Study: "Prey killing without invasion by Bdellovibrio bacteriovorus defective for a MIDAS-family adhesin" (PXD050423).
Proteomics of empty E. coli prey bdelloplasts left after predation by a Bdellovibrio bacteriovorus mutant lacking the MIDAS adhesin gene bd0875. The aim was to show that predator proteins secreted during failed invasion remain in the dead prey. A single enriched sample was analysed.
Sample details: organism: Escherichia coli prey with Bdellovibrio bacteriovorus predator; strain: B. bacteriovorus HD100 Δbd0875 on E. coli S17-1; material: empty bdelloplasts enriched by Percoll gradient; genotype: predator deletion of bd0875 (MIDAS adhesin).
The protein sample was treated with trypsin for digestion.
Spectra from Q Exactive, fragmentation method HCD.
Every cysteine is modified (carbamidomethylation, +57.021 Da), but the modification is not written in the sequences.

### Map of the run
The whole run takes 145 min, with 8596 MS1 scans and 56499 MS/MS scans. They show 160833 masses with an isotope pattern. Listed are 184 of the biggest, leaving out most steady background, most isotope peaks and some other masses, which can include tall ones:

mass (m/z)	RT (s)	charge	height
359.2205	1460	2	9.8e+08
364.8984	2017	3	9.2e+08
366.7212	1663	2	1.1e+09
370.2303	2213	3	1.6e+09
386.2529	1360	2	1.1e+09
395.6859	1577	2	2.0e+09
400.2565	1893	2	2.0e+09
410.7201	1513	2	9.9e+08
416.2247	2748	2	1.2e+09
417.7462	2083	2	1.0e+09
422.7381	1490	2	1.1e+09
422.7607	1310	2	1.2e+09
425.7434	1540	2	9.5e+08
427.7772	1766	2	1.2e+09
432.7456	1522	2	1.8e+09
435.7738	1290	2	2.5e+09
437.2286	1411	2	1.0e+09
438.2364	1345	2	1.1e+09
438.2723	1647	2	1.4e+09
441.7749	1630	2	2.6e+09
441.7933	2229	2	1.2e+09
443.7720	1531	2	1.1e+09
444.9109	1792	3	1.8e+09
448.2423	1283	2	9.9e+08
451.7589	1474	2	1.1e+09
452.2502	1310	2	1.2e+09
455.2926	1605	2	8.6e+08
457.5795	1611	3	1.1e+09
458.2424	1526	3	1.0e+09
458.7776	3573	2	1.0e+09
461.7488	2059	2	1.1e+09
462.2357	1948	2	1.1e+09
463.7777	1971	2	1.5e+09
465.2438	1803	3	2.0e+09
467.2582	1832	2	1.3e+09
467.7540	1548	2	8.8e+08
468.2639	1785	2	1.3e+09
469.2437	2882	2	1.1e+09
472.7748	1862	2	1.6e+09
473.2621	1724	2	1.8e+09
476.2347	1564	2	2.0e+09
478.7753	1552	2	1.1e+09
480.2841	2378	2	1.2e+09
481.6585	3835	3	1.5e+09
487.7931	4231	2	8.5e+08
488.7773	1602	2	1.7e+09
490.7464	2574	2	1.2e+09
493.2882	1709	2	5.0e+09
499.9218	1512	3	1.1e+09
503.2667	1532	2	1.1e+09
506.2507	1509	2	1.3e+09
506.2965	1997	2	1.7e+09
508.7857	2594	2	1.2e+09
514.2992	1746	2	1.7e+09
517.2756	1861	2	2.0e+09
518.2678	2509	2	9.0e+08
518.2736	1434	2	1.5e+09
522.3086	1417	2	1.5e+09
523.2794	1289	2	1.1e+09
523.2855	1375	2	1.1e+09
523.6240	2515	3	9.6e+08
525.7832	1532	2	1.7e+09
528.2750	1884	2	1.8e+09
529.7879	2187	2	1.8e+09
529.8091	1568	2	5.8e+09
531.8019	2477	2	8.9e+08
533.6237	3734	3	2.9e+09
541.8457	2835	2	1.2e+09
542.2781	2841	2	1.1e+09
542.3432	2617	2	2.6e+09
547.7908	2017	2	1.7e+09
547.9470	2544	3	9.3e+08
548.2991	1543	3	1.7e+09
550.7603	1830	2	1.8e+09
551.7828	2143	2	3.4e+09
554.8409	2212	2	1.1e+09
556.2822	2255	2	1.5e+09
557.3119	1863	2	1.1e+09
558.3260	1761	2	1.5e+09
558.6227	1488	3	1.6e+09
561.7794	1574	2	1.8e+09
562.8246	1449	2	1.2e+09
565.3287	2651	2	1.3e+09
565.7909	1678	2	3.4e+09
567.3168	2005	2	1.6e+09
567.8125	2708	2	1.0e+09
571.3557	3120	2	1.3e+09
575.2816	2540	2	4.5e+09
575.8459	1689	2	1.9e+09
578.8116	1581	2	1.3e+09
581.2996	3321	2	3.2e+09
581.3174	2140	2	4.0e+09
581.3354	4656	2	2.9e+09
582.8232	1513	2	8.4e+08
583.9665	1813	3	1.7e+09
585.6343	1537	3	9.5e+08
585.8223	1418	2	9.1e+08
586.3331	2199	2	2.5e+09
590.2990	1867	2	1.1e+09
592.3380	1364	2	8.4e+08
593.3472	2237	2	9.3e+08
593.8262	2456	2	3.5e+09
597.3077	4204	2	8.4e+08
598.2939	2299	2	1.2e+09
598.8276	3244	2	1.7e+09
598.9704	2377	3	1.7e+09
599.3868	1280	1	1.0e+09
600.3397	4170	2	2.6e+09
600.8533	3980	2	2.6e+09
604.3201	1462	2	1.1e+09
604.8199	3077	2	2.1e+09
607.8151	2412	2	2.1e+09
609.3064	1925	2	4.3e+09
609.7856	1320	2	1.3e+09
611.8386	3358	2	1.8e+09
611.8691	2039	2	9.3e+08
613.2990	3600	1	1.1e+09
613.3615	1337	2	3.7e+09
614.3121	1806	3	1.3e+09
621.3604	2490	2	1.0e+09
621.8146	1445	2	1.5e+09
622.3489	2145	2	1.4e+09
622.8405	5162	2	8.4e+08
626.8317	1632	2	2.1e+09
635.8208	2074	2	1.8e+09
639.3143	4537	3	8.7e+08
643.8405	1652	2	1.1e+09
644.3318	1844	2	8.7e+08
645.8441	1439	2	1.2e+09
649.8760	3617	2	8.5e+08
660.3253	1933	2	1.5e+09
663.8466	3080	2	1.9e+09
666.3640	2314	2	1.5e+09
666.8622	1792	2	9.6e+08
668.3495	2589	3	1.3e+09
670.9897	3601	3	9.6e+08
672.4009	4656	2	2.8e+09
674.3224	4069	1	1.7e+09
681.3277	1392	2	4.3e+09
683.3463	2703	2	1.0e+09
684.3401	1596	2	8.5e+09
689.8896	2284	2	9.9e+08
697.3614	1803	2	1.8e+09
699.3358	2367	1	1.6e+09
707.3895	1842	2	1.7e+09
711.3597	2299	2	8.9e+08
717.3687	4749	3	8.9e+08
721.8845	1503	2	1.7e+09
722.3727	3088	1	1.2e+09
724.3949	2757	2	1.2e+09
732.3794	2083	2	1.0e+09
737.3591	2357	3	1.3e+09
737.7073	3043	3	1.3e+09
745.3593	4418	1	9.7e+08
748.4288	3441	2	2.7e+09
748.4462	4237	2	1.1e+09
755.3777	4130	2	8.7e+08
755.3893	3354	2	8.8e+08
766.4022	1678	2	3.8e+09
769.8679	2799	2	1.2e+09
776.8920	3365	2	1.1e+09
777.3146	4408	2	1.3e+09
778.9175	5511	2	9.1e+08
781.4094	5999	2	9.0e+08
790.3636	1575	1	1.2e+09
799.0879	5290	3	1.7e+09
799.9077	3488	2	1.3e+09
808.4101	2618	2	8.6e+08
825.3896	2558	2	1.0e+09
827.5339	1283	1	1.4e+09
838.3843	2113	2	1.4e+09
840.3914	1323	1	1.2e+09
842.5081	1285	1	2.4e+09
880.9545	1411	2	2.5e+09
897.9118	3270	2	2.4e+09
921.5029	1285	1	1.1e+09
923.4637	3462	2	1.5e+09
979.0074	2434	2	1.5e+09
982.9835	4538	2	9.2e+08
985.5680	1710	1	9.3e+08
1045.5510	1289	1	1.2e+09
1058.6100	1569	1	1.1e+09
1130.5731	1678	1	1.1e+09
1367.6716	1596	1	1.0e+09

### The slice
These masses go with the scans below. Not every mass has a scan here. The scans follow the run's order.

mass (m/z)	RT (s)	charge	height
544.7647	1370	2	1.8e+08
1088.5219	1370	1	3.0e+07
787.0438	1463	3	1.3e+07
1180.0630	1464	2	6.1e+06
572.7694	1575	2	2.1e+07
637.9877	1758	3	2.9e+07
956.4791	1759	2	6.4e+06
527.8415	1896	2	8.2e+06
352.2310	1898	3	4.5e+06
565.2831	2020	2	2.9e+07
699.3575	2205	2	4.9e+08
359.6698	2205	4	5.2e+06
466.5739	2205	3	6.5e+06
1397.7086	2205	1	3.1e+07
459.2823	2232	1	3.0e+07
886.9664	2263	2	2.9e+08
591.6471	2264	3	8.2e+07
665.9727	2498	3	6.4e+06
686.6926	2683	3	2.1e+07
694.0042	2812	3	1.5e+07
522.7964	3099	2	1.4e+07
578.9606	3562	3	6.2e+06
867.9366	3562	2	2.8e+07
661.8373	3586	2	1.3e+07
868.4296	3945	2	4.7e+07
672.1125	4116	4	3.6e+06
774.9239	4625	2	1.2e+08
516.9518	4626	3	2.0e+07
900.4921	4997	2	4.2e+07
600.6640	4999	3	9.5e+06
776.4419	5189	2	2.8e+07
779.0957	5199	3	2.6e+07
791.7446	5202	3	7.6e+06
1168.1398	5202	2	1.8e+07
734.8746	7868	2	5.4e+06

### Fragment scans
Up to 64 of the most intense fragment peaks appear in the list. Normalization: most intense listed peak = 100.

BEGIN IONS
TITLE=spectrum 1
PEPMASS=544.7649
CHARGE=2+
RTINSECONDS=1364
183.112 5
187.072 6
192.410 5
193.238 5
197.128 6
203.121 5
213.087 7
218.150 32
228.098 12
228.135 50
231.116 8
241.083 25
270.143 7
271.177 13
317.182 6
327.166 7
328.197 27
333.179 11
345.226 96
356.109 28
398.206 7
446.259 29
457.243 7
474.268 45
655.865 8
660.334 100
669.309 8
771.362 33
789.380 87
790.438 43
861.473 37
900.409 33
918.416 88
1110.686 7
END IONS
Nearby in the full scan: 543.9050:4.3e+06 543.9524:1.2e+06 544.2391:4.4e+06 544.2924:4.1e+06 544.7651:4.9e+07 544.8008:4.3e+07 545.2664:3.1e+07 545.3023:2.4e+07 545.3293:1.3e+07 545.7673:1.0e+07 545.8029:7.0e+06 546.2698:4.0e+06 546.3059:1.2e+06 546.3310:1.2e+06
Call: GLEEDAEGLR (prob. 95%)
Peak labels: int(DA) (187.07) | y(2)-NH3 (271.18) | y(3)-NH3 (328.20) | y(3) (345.23) | y(4)-NH3 (457.24) | y(4) (474.27) | y(6) (660.33) | y(7)-H2O (771.36) | y(7) (789.38) | y(8)-H2O (900.41) | y(8) (918.42)
Probable co-eluting peptide: GGLAGSTVLDAK (2+), giving y(2) (218.15) | b(3) (228.14) | y(3) (333.18) | y(4) (446.26) | y(8) (790.44) | y(9) (861.47)

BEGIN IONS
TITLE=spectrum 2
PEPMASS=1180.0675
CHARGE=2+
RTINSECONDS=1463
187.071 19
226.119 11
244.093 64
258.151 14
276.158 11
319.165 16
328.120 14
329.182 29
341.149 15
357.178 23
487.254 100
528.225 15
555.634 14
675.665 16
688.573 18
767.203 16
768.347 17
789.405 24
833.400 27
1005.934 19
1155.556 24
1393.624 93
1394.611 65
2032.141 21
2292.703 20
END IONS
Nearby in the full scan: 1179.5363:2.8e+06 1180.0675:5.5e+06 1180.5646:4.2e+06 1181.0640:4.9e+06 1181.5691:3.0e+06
Call: DAGIEASQIGYVNAHGTSTPAGDK (prob. 90%)
Peak labels: b(2) (187.07) | int(PAG) (226.12) | b(3) (244.09) | y(3) (319.17) | a(4) (329.18) | int(PAGD) (341.15) | b(4) (357.18) | y(5) (487.25) | y(9) (833.40) | y(12) (1155.56)

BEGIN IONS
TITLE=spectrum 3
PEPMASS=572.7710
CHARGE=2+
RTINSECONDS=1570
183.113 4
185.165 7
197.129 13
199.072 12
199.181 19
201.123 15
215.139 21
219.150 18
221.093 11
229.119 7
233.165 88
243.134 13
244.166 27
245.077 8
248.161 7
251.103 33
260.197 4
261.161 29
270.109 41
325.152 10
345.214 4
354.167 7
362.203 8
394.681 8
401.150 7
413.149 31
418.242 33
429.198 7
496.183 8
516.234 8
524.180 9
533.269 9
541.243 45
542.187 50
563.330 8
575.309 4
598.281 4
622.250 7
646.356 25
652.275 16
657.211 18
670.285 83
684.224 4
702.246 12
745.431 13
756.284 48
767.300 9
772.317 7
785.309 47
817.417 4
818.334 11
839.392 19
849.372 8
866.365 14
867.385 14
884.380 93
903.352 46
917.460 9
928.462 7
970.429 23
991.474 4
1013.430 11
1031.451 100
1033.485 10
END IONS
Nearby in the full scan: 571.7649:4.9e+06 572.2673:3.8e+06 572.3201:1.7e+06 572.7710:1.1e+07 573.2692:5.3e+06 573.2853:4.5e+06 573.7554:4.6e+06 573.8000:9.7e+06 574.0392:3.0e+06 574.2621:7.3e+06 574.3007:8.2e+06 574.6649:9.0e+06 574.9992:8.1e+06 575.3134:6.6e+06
Call: IFVDEGPSMK + a sodium ion in place of a proton (+21.982 Da) (site open) (prob. 90%)
Peak labels: a(2) (233.17) | b(2) (261.16) | y(9)²⁺ (516.23) | y(6)-H2O (652.28) | y(6) (670.29) | y(7)-H2O (767.30) | y(7) (785.31) | a(8) (839.39) | b(8)-H2O (849.37) | y(8)-H2O (866.37) | b(8) (867.39) | y(8) (884.38) | y(9)-H2O (1013.43) | y(9) (1031.45)

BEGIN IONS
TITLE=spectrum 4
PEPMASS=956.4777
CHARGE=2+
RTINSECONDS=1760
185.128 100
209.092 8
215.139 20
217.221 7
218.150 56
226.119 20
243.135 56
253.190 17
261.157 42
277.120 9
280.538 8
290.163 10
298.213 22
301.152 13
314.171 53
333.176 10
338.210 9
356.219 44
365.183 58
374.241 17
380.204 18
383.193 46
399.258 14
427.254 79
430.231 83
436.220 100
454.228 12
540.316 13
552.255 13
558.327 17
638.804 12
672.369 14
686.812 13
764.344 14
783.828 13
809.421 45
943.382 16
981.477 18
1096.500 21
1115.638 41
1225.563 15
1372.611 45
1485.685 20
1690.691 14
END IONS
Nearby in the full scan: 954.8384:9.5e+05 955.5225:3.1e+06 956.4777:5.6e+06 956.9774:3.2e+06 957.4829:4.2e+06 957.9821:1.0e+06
Call: IAIELFEDGDHNKPDAK (prob. 99%)
Peak labels: b(2) (185.13) | int(IE-CO) (215.14) | y(2) (218.15) | int(IE) (243.14) | int(FE) (277.12) | b(3) (298.21) | int(AIE) (314.17) | y(3) (333.18) | int(IEL-H2O) (338.21) | int(IEL) (356.22) | int(HNK) (380.20) | a(4) (399.26) | b(4) (427.25) | y(4) (430.23) | y(5)-H2O (540.32) | y(5) (558.33) | y(6) (672.37) | y(12)²⁺ (686.81) | y(7) (809.42) | y(9) (981.48) | y(10) (1096.50) | y(12) (1372.61) | y(13) (1485.69)

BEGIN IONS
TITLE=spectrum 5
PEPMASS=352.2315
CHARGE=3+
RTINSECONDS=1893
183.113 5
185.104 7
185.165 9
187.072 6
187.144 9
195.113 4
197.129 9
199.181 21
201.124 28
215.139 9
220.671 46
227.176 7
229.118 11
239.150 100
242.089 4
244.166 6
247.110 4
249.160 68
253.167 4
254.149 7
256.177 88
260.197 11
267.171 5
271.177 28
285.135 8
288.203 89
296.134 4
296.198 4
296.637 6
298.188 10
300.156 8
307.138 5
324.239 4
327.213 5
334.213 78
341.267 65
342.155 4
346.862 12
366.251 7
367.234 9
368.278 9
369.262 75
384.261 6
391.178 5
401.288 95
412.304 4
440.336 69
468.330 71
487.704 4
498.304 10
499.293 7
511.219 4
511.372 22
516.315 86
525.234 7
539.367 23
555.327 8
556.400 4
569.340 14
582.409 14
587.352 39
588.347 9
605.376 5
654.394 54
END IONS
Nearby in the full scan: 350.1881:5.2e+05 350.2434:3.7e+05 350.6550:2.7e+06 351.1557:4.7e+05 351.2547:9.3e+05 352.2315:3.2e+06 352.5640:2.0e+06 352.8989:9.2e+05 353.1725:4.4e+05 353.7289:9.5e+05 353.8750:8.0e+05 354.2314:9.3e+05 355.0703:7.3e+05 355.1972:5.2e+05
Call: VRLVADLIR (prob. 99%)
Peak labels: int(AD) (187.07) | int(LI-CO) (199.18) | int(DL-CO) (201.12) | int(LI) (227.18) | int(DL) (229.12) | b(2)-NH3 (239.15) | b(2) (256.18) | y(7)³⁺ (267.17) | y(2)-NH3 (271.18) | y(2) (288.20) | int(ADL) (300.16) | a(3) (341.27) | b(3) (369.26) | y(3)-NH3 (384.26) | y(3) (401.29) | a(4) (440.34) | b(4) (468.33) | y(4)-H2O (498.30) | y(4)-NH3 (499.29) | a(5) (511.37) | y(4) (516.32) | b(5) (539.37) | y(5)-H2O (569.34) | y(5) (587.35) | b(6) (654.39)

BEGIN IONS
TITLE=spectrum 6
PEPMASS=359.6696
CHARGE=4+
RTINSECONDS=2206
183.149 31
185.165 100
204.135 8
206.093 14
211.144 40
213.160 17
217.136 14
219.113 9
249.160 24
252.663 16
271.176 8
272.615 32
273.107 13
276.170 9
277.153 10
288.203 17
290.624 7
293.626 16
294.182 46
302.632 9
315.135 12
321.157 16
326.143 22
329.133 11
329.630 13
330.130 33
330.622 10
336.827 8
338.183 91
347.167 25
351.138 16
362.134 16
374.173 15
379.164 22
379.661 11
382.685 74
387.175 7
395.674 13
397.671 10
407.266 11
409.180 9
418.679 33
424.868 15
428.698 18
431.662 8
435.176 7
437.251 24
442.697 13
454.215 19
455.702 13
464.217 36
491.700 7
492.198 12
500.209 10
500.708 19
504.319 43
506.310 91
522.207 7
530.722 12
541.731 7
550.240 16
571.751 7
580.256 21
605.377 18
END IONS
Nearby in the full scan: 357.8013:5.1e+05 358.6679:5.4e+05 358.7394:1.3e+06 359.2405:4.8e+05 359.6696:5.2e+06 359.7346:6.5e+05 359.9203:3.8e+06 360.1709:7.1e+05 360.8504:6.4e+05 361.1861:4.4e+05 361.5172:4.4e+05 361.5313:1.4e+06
Call: YIVNEVQDVYR with a calcium ion in place of two protons (+37.947 Da) (unlocalised) (prob. 30%)
Peak labels: a(2) (249.16) | b(2) (277.15) | y(2)-NH3 (321.16) | y(2) (338.18) | y(3) (437.25) | y(8)-NH3²⁺ (522.21) | y(8)²⁺ (530.72) | y(9)²⁺ (580.26)

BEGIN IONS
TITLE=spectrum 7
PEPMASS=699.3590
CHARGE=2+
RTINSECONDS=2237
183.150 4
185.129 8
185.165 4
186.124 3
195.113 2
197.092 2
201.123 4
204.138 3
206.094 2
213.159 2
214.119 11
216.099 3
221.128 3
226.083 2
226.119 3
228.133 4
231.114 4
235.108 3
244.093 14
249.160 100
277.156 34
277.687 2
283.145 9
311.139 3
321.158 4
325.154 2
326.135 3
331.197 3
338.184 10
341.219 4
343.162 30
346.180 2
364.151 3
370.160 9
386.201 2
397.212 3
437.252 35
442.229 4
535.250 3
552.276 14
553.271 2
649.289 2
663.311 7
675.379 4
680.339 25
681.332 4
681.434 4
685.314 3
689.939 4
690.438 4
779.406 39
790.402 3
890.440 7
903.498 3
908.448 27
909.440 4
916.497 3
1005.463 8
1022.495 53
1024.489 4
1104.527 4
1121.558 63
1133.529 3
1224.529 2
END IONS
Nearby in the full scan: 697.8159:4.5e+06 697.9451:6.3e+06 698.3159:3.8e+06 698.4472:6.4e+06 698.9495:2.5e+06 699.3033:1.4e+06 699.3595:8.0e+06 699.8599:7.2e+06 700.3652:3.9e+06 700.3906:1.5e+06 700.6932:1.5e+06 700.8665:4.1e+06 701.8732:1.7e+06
Call: YIVNEVQDVYR (prob. 99%)
Peak labels: int(IV-CO) (185.17) | int(VN-CO) (186.12) | int(IV) (213.16) | int(VN) (214.12) | int(NE-CO) (216.10) | int(NE-H2O) (226.08) | int(VQ) (228.13) | int(NE) (244.09) | a(2) (249.16) | b(2) (277.16) | y(2)-NH3 (321.16) | int(VNE-H2O) (325.15) | y(2) (338.18) | int(VNE) (343.16) | y(3) (437.25) | int(VNEV) (442.23) | y(4)-NH3 (535.25) | y(4) (552.28) | y(5)-NH3 (663.31) | y(5) (680.34) | y(6) (779.41) | y(7)-H2O (890.44) | y(7) (908.45) | y(8)-NH3 (1005.46) | y(8) (1022.50) | y(9)-NH3 (1104.53) | y(9) (1121.56)

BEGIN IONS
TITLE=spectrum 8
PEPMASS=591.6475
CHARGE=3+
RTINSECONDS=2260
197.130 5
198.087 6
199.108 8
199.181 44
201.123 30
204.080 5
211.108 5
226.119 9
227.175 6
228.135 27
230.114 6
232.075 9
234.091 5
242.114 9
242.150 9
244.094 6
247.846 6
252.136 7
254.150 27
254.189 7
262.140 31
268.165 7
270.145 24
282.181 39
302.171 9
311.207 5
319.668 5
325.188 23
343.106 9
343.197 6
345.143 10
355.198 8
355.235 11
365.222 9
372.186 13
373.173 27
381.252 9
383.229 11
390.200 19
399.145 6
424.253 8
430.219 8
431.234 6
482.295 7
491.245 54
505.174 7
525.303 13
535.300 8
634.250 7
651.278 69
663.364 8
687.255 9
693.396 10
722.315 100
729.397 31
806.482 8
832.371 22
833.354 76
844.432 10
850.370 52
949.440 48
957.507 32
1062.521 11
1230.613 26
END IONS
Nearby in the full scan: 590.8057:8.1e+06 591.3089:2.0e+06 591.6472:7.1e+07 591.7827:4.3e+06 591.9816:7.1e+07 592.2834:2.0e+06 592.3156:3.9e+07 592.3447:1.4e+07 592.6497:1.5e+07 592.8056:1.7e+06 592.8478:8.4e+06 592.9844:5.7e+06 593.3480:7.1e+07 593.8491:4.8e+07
Call: GIATVTPAIVQACTQDK (prob. 99%)
Peak labels: int(TP) (199.11) | int(TV) (201.12) | int(AC-CO) (204.08) | int(VQ) (228.14) | int(TQ) (230.11) | int(AC) (232.08) | b(3) (242.15) | int(QD) (244.09) | int(TPA-H2O) (252.14) | y(2) (262.14) | int(TPA) (270.15) | int(PAI) (282.18) | int(TVT) (302.17) | b(4)-H2O (325.19) | b(4) (343.20) | int(TQD) (345.14) | y(3)-H2O (372.19) | y(3)-NH3 (373.17) | int(PAIV) (381.25) | int(TPAI) (383.23) | y(3) (390.20) | b(5)-H2O (424.25) | y(4) (491.25) | int(CTQD) (505.17) | b(6)-H2O (525.30) | y(5)-NH3 (634.25) | y(5) (651.28) | b(8)-H2O (693.40) | y(6) (722.32) | b(9)-H2O (806.48) | y(7)-H2O (832.37) | y(7)-NH3 (833.35) | y(7) (850.37) | y(8) (949.44) | y(9) (1062.52) | y(11) (1230.61)

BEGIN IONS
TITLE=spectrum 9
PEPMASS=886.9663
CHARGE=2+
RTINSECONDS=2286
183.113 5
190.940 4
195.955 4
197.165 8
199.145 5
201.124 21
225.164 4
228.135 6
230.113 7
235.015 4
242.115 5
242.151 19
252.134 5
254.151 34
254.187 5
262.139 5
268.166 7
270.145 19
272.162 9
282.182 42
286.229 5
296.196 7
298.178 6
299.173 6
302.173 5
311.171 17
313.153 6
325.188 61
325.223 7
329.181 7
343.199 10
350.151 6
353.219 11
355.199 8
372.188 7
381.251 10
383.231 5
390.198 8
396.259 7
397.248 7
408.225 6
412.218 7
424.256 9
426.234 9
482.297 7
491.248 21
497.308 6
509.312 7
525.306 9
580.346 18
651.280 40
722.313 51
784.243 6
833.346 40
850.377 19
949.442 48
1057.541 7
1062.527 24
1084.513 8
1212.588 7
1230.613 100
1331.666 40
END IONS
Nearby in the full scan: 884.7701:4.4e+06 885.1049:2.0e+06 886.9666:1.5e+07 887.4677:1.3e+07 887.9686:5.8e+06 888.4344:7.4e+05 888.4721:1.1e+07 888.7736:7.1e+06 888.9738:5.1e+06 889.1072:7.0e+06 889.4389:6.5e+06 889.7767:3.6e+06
Same neutral mass as scan 8, at another charge and at about the same time. The peaks in common include scan 8's y(3), y(4), y(5), y(6), y(7), y(8), y(9) and y(11).
Call: GIATVTPAIVQACTQDK (prob. 99%)
Peak labels: int(TV-H2O) (183.11) | int(TV) (201.12) | int(VQ) (228.14) | int(TQ) (230.11) | b(3) (242.15) | int(TPA-H2O) (252.13) | int(ATV-H2O) (254.15) | y(2) (262.14) | int(TPA) (270.15) | int(ATV) (272.16) | int(PAI) (282.18) | int(VTP) (298.18) | int(VQA) (299.17) | int(TVT) (302.17) | b(4)-H2O (325.19) | b(4) (343.20) | y(3)-H2O (372.19) | int(PAIV) (381.25) | int(TPAI) (383.23) | y(3) (390.20) | b(5)-H2O (424.26) | y(4) (491.25) | int(PAIVQ) (509.31) | b(6)-H2O (525.31) | int(PAIVQA) (580.35) | y(5) (651.28) | y(6) (722.31) | y(7)-NH3 (833.35) | y(7) (850.38) | y(8) (949.44) | y(9) (1062.53) | y(11) (1230.61) | y(12) (1331.67)

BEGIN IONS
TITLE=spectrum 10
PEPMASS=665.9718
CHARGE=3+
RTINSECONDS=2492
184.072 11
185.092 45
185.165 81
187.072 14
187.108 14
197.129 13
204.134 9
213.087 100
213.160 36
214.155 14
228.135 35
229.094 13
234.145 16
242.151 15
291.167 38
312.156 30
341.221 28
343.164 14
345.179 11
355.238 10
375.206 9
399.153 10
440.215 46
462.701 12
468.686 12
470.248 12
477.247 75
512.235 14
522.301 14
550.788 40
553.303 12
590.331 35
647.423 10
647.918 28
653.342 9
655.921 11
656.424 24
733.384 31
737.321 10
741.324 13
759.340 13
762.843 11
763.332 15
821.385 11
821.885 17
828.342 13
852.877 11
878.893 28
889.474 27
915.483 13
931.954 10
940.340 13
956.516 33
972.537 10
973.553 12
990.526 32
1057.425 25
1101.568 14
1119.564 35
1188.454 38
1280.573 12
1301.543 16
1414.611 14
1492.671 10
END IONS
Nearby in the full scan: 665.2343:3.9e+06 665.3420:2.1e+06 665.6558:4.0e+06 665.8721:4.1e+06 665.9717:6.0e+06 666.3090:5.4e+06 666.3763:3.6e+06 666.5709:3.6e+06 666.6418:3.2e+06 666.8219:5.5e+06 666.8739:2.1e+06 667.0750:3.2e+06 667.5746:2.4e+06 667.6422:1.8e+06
Call: AAPDVQLLMNDSQNDQSK and a sodium ion in place of a proton (+21.982 Da), position not fixed by the fragments (prob. 40%)
Peak labels: y(2) (234.15) | y(3)-NH3 (345.18) | y(6) (741.32) | y(13)-H2O²⁺ (762.84) | y(13)-NH3²⁺ (763.33) | y(14)²⁺ (821.39) | y(14)²⁺ M+1 (821.89) | y(7) (828.34) | y(15)²⁺ (878.89) | y(9) (1057.43) | y(10) (1188.45) | y(11) (1301.54) | y(12) (1414.61)

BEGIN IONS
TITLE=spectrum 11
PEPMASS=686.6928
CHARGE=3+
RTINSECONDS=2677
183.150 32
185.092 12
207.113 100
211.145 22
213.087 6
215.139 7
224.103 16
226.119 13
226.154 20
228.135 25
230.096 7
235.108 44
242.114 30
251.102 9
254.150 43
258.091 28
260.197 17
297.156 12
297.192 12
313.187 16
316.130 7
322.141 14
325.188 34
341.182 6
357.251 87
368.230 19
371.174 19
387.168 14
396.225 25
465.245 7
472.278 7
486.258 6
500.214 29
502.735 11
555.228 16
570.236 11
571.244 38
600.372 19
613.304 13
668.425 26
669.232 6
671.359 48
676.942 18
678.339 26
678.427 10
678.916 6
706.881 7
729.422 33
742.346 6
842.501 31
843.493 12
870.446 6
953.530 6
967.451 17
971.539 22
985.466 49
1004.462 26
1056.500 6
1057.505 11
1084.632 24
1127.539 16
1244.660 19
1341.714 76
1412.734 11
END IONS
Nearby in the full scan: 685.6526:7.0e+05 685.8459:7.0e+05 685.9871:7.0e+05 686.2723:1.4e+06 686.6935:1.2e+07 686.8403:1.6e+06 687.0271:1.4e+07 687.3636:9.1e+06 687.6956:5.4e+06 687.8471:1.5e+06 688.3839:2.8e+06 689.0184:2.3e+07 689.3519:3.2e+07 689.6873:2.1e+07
Call: AYSPGVAAPCLEIEKDPLK (prob. 99%)
Peak labels: int(PL-CO) (183.15) | int(SP) (185.09) | a(2) (207.11) | int(PL) (211.15) | int(DP) (213.09) | int(SPG-H2O) (224.10) | int(GVA) (228.14) | int(PC-CO) (230.10) | b(2) (235.11) | int(SPG) (242.11) | int(YS) (251.10) | int(PGV) (254.15) | int(PC) (258.09) | y(2) (260.20) | b(3) (322.14) | int(PGVA) (325.19) | int(KDP) (341.18) | y(3) (357.25) | int(PCL) (371.17) | int(PGVAA) (396.23) | y(4) (472.28) | int(IEKD) (486.26) | y(5) (600.37) | int(PCLEI) (613.30) | y(11)²⁺ (671.36) | y(12)²⁺ (706.88) | y(6) (729.42) | int(PCLEIE) (742.35) | y(7) (842.50) | y(8)-H2O (953.53) | y(8) (971.54) | y(9) (1084.63) | y(10) (1244.66) | y(11) (1341.71) | y(12) (1412.73)

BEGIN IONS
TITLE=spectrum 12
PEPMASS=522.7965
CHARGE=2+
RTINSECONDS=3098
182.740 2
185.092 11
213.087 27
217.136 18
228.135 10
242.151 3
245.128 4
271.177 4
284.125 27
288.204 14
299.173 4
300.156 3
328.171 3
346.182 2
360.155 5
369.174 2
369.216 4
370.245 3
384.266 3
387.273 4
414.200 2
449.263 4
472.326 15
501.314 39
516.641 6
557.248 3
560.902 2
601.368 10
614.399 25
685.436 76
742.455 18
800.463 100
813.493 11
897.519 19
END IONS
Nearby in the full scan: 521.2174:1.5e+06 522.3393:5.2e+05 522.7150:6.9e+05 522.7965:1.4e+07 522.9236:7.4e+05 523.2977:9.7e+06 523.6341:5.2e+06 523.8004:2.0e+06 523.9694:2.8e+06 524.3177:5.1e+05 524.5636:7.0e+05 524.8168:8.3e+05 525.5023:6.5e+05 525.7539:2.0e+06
Call: FPDAINLVR (prob. 95%)
Peak labels: int(PD-CO) (185.09) | int(PD) (213.09) | a(2) (217.14) | int(IN) (228.14) | b(2) (245.13) | int(PDA) (284.13) | int(AIN) (299.17) | int(DAI) (300.16) | b(3) (360.16) | y(3)-NH3 (370.25) | y(3) (387.27) | int(DAIN) (414.20) | y(8)²⁺ (449.26) | y(4) (501.31) | y(5) (614.40) | y(6) (685.44) | y(7) (800.46) | y(8) (897.52)

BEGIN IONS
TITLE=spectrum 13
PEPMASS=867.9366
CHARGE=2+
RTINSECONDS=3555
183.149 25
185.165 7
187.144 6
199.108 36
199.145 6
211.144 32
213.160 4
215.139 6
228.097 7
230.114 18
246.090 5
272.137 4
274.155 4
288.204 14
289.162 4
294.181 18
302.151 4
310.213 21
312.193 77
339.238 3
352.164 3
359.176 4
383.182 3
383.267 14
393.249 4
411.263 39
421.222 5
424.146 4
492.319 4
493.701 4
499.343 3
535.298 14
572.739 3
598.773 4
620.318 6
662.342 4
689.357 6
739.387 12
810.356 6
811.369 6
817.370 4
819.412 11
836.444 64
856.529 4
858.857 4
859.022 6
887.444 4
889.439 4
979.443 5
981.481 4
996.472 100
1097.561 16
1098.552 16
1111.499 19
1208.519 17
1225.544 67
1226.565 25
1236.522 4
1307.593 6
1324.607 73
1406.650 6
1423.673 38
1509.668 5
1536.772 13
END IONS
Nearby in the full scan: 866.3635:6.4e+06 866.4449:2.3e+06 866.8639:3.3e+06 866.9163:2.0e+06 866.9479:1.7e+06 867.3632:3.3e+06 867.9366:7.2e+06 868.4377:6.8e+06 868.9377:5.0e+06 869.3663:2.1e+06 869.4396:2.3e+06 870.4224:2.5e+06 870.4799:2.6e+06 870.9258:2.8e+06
Call: TPIVVNDCPGFFVNR (prob. 99%)
Peak labels: int(PI-CO) (183.15) | int(IV-CO) (185.17) | b(2) (199.11) | int(VV) (199.15) | int(PI) (211.14) | int(IV) (213.16) | y(2)-NH3 (272.14) | y(2) (289.16) | b(3)-H2O (294.18) | int(PGF) (302.15) | int(PIV) (310.21) | b(3) (312.19) | int(GFF) (352.16) | a(4) (383.27) | b(4)-H2O (393.25) | b(4) (411.26) | b(5)-H2O (492.32) | y(4) (535.30) | b(7) (739.39) | y(7)-NH3 (819.41) | y(7) (836.44) | b(9)-NH3 (979.44) | b(9) (996.47) | y(9) (1111.50) | y(10)-NH3 (1208.52) | y(10) (1225.54) | y(11)-NH3 (1307.59) | y(11) (1324.61) | y(12)-NH3 (1406.65) | y(12) (1423.67) | y(13) (1536.77)

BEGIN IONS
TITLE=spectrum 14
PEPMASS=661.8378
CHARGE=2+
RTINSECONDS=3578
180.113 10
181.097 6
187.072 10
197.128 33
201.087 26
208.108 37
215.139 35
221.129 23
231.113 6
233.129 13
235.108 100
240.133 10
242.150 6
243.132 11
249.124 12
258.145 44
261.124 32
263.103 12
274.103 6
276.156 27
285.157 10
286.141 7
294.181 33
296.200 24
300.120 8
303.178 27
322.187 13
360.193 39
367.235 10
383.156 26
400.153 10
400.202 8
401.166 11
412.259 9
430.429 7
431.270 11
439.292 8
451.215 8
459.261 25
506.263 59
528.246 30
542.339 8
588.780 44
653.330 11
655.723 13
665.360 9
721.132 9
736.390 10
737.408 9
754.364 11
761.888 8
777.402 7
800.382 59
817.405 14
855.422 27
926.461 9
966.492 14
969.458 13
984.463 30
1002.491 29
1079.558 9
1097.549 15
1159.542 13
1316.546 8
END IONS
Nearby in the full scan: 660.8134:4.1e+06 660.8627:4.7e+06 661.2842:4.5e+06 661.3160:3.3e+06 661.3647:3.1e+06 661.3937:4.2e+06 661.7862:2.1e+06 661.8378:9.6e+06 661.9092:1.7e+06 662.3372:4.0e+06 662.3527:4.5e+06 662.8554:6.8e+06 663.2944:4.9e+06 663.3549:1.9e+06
Call: QPLELVDMVEK with a sodium ion in place of a proton (+21.982 Da) (unlocalised) (prob. 90%)
Peak labels: b(2)-H2O (208.11) | y(2)-H2O (258.15) | y(2) (276.16) | b(4)-NH3 (451.22) | y(4) (506.26) | b(7)-NH3 (800.38) | b(7) (817.41) | y(7) (855.42) | y(8) (984.46) | y(9) (1097.55)

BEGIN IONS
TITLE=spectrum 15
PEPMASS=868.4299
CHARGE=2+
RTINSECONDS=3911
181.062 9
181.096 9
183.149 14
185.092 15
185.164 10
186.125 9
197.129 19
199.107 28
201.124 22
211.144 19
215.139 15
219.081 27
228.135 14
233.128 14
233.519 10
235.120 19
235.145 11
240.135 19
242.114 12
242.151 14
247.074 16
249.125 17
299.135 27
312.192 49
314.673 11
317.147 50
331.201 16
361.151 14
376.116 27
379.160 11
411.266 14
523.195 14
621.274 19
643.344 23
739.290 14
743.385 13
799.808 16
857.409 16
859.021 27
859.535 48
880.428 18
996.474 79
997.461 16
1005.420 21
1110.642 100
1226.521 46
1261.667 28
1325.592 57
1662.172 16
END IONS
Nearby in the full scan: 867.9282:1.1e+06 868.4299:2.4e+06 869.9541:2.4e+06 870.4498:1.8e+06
Compared with scan 13, the neutral mass is about 0.99 Da heavier. Recurring here: that scan's b(2), b(3) and b(4). Moved by the same mass: scan 13's b(9) to 997.46, y(10) to 1226.52, y(11) to 1325.59.
Call: TPIVVN(deam)DCPGFFVNR (prob. 65%); TPIVVNDCPGFFVN(deam)R (prob. 10%)
Peak labels for the first candidate: b(2)-H2O (181.10) | b(2) (199.11) | b(3) (312.19) | b(4) (411.27) | y(8) (996.47) | b(9) (997.46) | y(10) (1226.52) | y(11) (1325.59)

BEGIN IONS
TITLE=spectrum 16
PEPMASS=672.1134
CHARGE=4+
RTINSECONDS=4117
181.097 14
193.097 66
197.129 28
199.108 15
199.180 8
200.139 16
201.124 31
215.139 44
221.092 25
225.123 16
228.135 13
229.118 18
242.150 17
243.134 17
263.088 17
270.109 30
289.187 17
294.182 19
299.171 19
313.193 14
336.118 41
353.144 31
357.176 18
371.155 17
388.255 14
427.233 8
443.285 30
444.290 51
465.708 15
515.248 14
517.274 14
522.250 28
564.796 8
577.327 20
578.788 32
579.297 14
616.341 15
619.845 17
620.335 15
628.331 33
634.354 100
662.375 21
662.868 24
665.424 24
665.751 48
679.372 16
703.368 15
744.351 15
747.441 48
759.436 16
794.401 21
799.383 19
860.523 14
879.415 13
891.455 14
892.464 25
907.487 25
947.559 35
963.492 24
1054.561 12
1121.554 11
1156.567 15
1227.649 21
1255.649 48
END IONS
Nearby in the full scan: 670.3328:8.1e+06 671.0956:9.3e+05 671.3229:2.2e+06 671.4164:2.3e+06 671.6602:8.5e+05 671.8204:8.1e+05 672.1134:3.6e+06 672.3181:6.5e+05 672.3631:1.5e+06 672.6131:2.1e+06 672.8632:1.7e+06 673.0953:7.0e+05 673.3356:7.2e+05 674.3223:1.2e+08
Call: CRKPSDADILVPGDTISLIGTTSLR (prob. 90%)
Peak labels: int(PGD) (270.11) | int(PSDA) (371.16) | b(8)²⁺ (465.71) | b(9)²⁺ (522.25) | y(5) (577.33) | b(10)²⁺ (578.79) | y(6)-H2O (616.34) | b(11)²⁺ (628.33) | y(6) (634.35) | b(6) (744.35) | y(7) (747.44) | y(8) (860.52) | y(9) (947.56) | b(10) (1156.57) | a(11) (1227.65) | b(11) (1255.65)

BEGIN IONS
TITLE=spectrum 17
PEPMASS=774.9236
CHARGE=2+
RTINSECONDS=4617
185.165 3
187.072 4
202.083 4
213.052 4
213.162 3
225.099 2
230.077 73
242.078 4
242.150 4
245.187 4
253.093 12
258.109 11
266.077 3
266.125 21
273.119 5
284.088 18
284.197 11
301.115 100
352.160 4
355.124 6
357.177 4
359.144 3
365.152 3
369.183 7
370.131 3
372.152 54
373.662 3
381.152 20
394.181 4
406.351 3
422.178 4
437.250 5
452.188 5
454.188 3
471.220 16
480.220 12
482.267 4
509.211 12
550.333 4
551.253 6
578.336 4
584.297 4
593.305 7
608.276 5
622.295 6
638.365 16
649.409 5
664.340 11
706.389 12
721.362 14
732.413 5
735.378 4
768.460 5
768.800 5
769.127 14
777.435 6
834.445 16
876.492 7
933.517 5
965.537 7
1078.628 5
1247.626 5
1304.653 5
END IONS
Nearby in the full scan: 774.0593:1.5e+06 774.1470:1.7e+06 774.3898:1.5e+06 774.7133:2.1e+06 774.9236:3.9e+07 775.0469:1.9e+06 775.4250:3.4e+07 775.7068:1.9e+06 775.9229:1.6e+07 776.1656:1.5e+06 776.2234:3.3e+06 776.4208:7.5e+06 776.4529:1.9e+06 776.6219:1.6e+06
Call: NDAAVLLVDHQAGLL (prob. 99%)
Peak labels: int(VL-CO) (185.17) | int(DA) (187.07) | a(2) (202.08) | b(2)-NH3 (213.05) | int(VL) (213.16) | int(DH-CO) (225.10) | b(2) (230.08) | int(AAV) (242.15) | y(2) (245.19) | int(DH) (253.09) | int(DAA) (258.11) | int(HQ) (266.13) | a(3) (273.12) | b(3)-NH3 (284.09) | y(3)-H2O (284.20) | b(3) (301.12) | int(VDH) (352.16) | b(4)-NH3 (355.12) | int(DAAV) (357.18) | b(4) (372.15) | int(DHQ) (381.15) | int(HQAG) (394.18) | int(DHQA) (452.19) | b(5)-NH3 (454.19) | b(5) (471.22) | int(VDHQ) (480.22) | b(6) (584.30) | y(6) (638.37) | y(7)-H2O (735.38) | y(8)-H2O (834.45) | y(9) (965.54) | y(10) (1078.63) | b(12) (1247.63) | b(13) (1304.65)

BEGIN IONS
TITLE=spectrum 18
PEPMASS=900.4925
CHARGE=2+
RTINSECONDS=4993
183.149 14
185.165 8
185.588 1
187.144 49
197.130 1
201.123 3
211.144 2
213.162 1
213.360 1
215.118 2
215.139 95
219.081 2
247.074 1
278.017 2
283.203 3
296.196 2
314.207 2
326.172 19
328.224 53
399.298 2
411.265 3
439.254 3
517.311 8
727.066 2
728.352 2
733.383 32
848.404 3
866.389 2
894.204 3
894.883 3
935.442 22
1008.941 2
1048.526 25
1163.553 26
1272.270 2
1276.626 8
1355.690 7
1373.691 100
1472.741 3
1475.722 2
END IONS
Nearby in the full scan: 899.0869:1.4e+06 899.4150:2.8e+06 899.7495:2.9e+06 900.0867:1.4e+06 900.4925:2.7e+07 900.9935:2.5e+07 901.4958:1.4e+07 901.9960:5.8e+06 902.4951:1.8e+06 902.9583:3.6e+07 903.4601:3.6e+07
Call: TILVPIDISDSELTQR (prob. 99%)
Peak labels: int(PI-CO) (183.15) | a(2) (187.14) | b(2)-H2O (197.13) | int(IS) (201.12) | int(PI) (211.14) | b(2) (215.14) | int(PID) (326.17) | b(3) (328.22) | int(PIDI) (439.25) | y(4) (517.31) | y(6) (733.38) | y(7) (848.40) | y(8) (935.44) | y(9) (1048.53) | y(10) (1163.55) | y(11) (1276.63) | y(12)-H2O (1355.69) | y(12) (1373.69) | y(13) (1472.74)

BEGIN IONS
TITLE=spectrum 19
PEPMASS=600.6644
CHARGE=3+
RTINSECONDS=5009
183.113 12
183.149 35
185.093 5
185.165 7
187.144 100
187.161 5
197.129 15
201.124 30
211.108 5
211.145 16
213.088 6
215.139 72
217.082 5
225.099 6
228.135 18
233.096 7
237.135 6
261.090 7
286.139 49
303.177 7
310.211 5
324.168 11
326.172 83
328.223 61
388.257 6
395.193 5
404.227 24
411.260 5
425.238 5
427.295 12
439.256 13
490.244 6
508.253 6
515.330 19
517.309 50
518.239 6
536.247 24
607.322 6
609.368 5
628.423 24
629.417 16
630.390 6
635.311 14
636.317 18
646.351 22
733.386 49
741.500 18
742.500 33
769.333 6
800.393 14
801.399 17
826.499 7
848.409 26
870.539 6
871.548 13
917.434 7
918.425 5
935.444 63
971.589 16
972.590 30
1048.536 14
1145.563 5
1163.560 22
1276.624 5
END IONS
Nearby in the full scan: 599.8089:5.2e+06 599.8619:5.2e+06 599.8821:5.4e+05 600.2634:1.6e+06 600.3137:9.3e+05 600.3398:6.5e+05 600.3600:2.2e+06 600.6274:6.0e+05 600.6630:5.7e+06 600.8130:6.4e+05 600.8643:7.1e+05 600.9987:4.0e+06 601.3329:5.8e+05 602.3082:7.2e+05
The same neutral mass as scan 18, in a different charge state and at about the same time. Recurring here: scan 18's b(3), y(4), y(6), y(7), y(8), y(9), y(10) and y(11).
Call: TILVPIDISDSELTQR (prob. 99%)
Peak labels: int(IS-H2O) (183.11) | int(PI-CO) (183.15) | a(2) (187.14) | b(2)-H2O (197.13) | int(IS) (201.12) | int(PI) (211.15) | b(2) (215.14) | int(SE) (217.08) | y(2) (303.18) | b(3)-H2O (310.21) | int(PID) (326.17) | b(3) (328.22) | y(3) (404.23) | int(VPID) (425.24) | b(4) (427.30) | int(PIDI) (439.26) | y(4) (517.31) | y(5) (646.35) | y(6) (733.39) | y(7) (848.41) | y(8)-H2O (917.43) | y(8)-NH3 (918.43) | y(8) (935.44) | y(9) (1048.54) | y(10) (1163.56) | y(11) (1276.62)

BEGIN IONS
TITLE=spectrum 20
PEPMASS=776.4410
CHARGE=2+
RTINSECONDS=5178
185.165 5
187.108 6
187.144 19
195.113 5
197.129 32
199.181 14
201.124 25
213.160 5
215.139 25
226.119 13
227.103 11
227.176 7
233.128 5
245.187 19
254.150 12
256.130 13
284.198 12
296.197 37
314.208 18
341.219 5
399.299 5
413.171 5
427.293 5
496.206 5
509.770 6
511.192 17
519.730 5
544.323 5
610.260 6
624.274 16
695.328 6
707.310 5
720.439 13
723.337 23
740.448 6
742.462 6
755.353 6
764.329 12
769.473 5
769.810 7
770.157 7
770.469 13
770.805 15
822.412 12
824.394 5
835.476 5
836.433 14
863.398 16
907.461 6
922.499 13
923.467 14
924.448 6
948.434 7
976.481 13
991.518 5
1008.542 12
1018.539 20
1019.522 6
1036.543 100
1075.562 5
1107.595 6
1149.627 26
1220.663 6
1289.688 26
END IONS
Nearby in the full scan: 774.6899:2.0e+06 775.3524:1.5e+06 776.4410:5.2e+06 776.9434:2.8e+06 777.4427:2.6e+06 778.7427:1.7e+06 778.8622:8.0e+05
Call: ITVLVGHDSNIASLL (prob. 99%)
Peak labels: int(VL-CO) (185.17) | a(2) (187.14) | b(2)-H2O (197.13) | int(TV) (201.12) | int(VL) (213.16) | b(2) (215.14) | y(2)-H2O (227.18) | y(2) (245.19) | b(3)-H2O (296.20) | b(3) (314.21) | a(4) (399.30) | b(4) (427.29) | b(10)-H2O²⁺ (509.77) | b(7) (720.44) | b(8) (835.48) | b(9) (922.50) | a(10) (1008.54) | b(10)-H2O (1018.54) | b(10)-NH3 (1019.52) | b(10) (1036.54) | b(11) (1149.63) | b(12) (1220.66) | b(13)-H2O (1289.69)

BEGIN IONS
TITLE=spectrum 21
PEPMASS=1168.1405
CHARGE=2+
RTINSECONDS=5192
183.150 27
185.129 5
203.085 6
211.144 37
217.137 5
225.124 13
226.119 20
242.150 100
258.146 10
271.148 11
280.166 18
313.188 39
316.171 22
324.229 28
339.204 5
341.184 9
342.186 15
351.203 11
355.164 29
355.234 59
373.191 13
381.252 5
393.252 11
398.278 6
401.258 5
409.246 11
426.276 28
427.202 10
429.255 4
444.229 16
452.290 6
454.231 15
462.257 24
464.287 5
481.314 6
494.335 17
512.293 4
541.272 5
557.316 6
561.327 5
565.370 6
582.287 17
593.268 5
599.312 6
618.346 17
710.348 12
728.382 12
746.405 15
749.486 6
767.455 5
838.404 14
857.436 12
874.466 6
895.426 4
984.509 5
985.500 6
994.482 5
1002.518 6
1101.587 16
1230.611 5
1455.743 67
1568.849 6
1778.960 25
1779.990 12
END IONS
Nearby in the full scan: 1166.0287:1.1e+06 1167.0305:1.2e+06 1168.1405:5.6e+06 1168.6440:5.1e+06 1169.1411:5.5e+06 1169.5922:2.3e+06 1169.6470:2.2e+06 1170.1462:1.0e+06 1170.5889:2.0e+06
Call: LQLAMPLLPQEVQQQGVSVEK (prob. 99%)
Peak labels: int(PL-CO) (183.15) | int(LA) (185.13) | int(AM) (203.09) | int(PL) (211.14) | b(2)-NH3 (225.12) | int(PQ) (226.12) | b(2) (242.15) | y(2)-H2O (258.15) | int(QLA) (313.19) | int(LAM) (316.17) | int(PLL) (324.23) | int(LPQ) (339.20) | int(MPL) (342.19) | int(PQE) (355.16) | b(3) (355.23) | a(4) (398.28) | b(4)-NH3 (409.25) | b(4) (426.28) | int(QLAM) (444.23) | int(LLPQ) (452.29) | int(PQEV) (454.23) | y(4) (462.26) | b(5) (557.32) | y(5) (561.33) | int(PQEVQ) (582.29) | y(6) (618.35) | int(PQEVQQ) (710.35) | y(13)²⁺ (728.38) | y(7) (746.41) | b(7) (767.46) | y(8)-NH3 (857.44) | y(8) (874.47) | y(9)-H2O (984.51) | y(9)-NH3 (985.50) | y(9) (1002.52) | y(10) (1101.59) | y(11) (1230.61) | y(13) (1455.74) | y(14) (1568.85) | y(16) (1778.96)

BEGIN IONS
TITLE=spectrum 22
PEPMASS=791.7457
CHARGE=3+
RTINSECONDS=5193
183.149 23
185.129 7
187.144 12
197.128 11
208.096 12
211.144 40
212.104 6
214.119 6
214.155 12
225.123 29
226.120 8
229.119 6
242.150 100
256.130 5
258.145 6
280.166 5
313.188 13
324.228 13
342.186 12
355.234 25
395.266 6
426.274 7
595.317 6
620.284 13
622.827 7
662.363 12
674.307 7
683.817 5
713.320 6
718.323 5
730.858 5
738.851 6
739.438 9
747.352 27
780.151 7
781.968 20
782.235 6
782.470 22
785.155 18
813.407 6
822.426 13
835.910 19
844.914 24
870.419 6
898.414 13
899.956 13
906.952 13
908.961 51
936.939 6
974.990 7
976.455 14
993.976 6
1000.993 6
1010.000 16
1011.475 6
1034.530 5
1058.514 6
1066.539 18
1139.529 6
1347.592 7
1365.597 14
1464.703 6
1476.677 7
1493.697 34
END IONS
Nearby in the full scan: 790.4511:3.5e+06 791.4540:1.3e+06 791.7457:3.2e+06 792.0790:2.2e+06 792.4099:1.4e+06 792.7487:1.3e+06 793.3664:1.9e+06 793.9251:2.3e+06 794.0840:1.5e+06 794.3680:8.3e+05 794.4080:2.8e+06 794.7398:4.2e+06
Call: LQLAMPLLPQEVQQQGVSVEK and a calcium ion in place of two protons (+37.947 Da), position not fixed by the fragments (prob. 40%)
Peak labels: int(PL-CO) (183.15) | int(LA) (185.13) | int(PL) (211.14) | a(2) (214.16) | b(2)-NH3 (225.12) | int(PQ) (226.12) | int(VE) (229.12) | b(2) (242.15) | y(2)-H2O (258.15) | int(QLA) (313.19) | int(PLL) (324.23) | int(MPL) (342.19) | b(3) (355.23) | b(4) (426.27) | y(13)²⁺ (747.35) | y(16)-H2O²⁺ (899.96) | y(16)²⁺ (908.96) | y(18)-H2O²⁺ (1000.99) | y(18)²⁺ (1010.00) | y(19)²⁺ (1066.54) | y(13)-NH3 (1476.68) | y(13) (1493.70)

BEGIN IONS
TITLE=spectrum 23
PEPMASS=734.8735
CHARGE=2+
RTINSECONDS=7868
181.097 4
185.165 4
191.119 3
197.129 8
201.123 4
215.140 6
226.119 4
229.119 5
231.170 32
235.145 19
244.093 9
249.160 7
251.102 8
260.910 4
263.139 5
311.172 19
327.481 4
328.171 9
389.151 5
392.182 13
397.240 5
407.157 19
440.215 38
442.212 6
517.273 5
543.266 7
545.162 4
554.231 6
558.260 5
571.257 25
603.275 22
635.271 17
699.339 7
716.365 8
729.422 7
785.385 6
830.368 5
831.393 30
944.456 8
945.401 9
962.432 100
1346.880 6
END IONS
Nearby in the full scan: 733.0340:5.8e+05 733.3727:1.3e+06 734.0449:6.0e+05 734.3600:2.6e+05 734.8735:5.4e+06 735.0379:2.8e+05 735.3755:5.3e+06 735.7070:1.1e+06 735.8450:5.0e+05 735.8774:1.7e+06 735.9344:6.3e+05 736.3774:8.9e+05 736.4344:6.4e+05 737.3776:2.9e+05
Call: MPVNEYLDLYVI (prob. 85%)
Peak labels: y(2) (231.17) | int(PVN) (311.17) | b(3) (328.17) | int(YLD) (392.18) | int(NEY) (407.16) | int(PVNE) (440.22) | b(4) (442.21) | b(5)-NH3 (554.23) | b(5) (571.26) | int(PVNEY) (603.28) | int(PVNEYL) (716.37) | b(7)-NH3 (830.37) | b(8)-NH3 (945.40) | b(8) (962.43)

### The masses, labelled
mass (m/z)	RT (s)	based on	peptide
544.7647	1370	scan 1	GLEEDAEGLR
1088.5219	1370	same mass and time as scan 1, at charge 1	GLEEDAEGLR
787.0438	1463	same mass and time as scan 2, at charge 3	DAGIEASQIGYVNAHGTSTPAGDK
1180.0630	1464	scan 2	DAGIEASQIGYVNAHGTSTPAGDK
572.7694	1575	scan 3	IFVDEGPSMK with a sodium ion in place of a proton (+21.982 Da) (unlocalised)
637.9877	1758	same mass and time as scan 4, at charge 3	IAIELFEDGDHNKPDAK
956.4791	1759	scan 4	IAIELFEDGDHNKPDAK
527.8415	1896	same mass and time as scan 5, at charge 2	VRLVADLIR
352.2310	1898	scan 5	VRLVADLIR
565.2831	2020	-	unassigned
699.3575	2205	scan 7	YIVNEVQDVYR
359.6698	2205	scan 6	YIVNEVQDVYR with a calcium ion in place of two protons (+37.947 Da) (unlocalised) (only a guess)
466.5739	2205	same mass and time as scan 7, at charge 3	YIVNEVQDVYR
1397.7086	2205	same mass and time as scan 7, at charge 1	YIVNEVQDVYR
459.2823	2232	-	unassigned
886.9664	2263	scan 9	GIATVTPAIVQACTQDK
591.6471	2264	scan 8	GIATVTPAIVQACTQDK
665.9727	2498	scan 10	AAPDVQLLMNDSQNDQSK and a sodium ion in place of a proton (+21.982 Da), position not fixed by the fragments (only a guess)
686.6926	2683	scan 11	AYSPGVAAPCLEIEKDPLK
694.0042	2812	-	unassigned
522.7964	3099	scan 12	FPDAINLVR
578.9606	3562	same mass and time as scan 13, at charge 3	TPIVVNDCPGFFVNR
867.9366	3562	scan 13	TPIVVNDCPGFFVNR
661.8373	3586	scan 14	QPLELVDMVEK plus a sodium ion in place of a proton (+21.982 Da), site not determined
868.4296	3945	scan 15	TPIVVN(deam)DCPGFFVNR (uncertain)
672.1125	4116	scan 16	CRKPSDADILVPGDTISLIGTTSLR
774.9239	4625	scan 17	NDAAVLLVDHQAGLL
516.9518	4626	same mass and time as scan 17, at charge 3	NDAAVLLVDHQAGLL
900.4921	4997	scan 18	TILVPIDISDSELTQR
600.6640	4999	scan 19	TILVPIDISDSELTQR
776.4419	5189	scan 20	ITVLVGHDSNIASLL
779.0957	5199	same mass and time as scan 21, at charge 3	LQLAMPLLPQEVQQQGVSVEK
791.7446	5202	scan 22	LQLAMPLLPQEVQQQGVSVEK with a calcium ion in place of two protons (+37.947 Da) (unlocalised) (only a guess)
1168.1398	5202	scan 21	LQLAMPLLPQEVQQQGVSVEK
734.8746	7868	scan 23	MPVNEYLDLYVI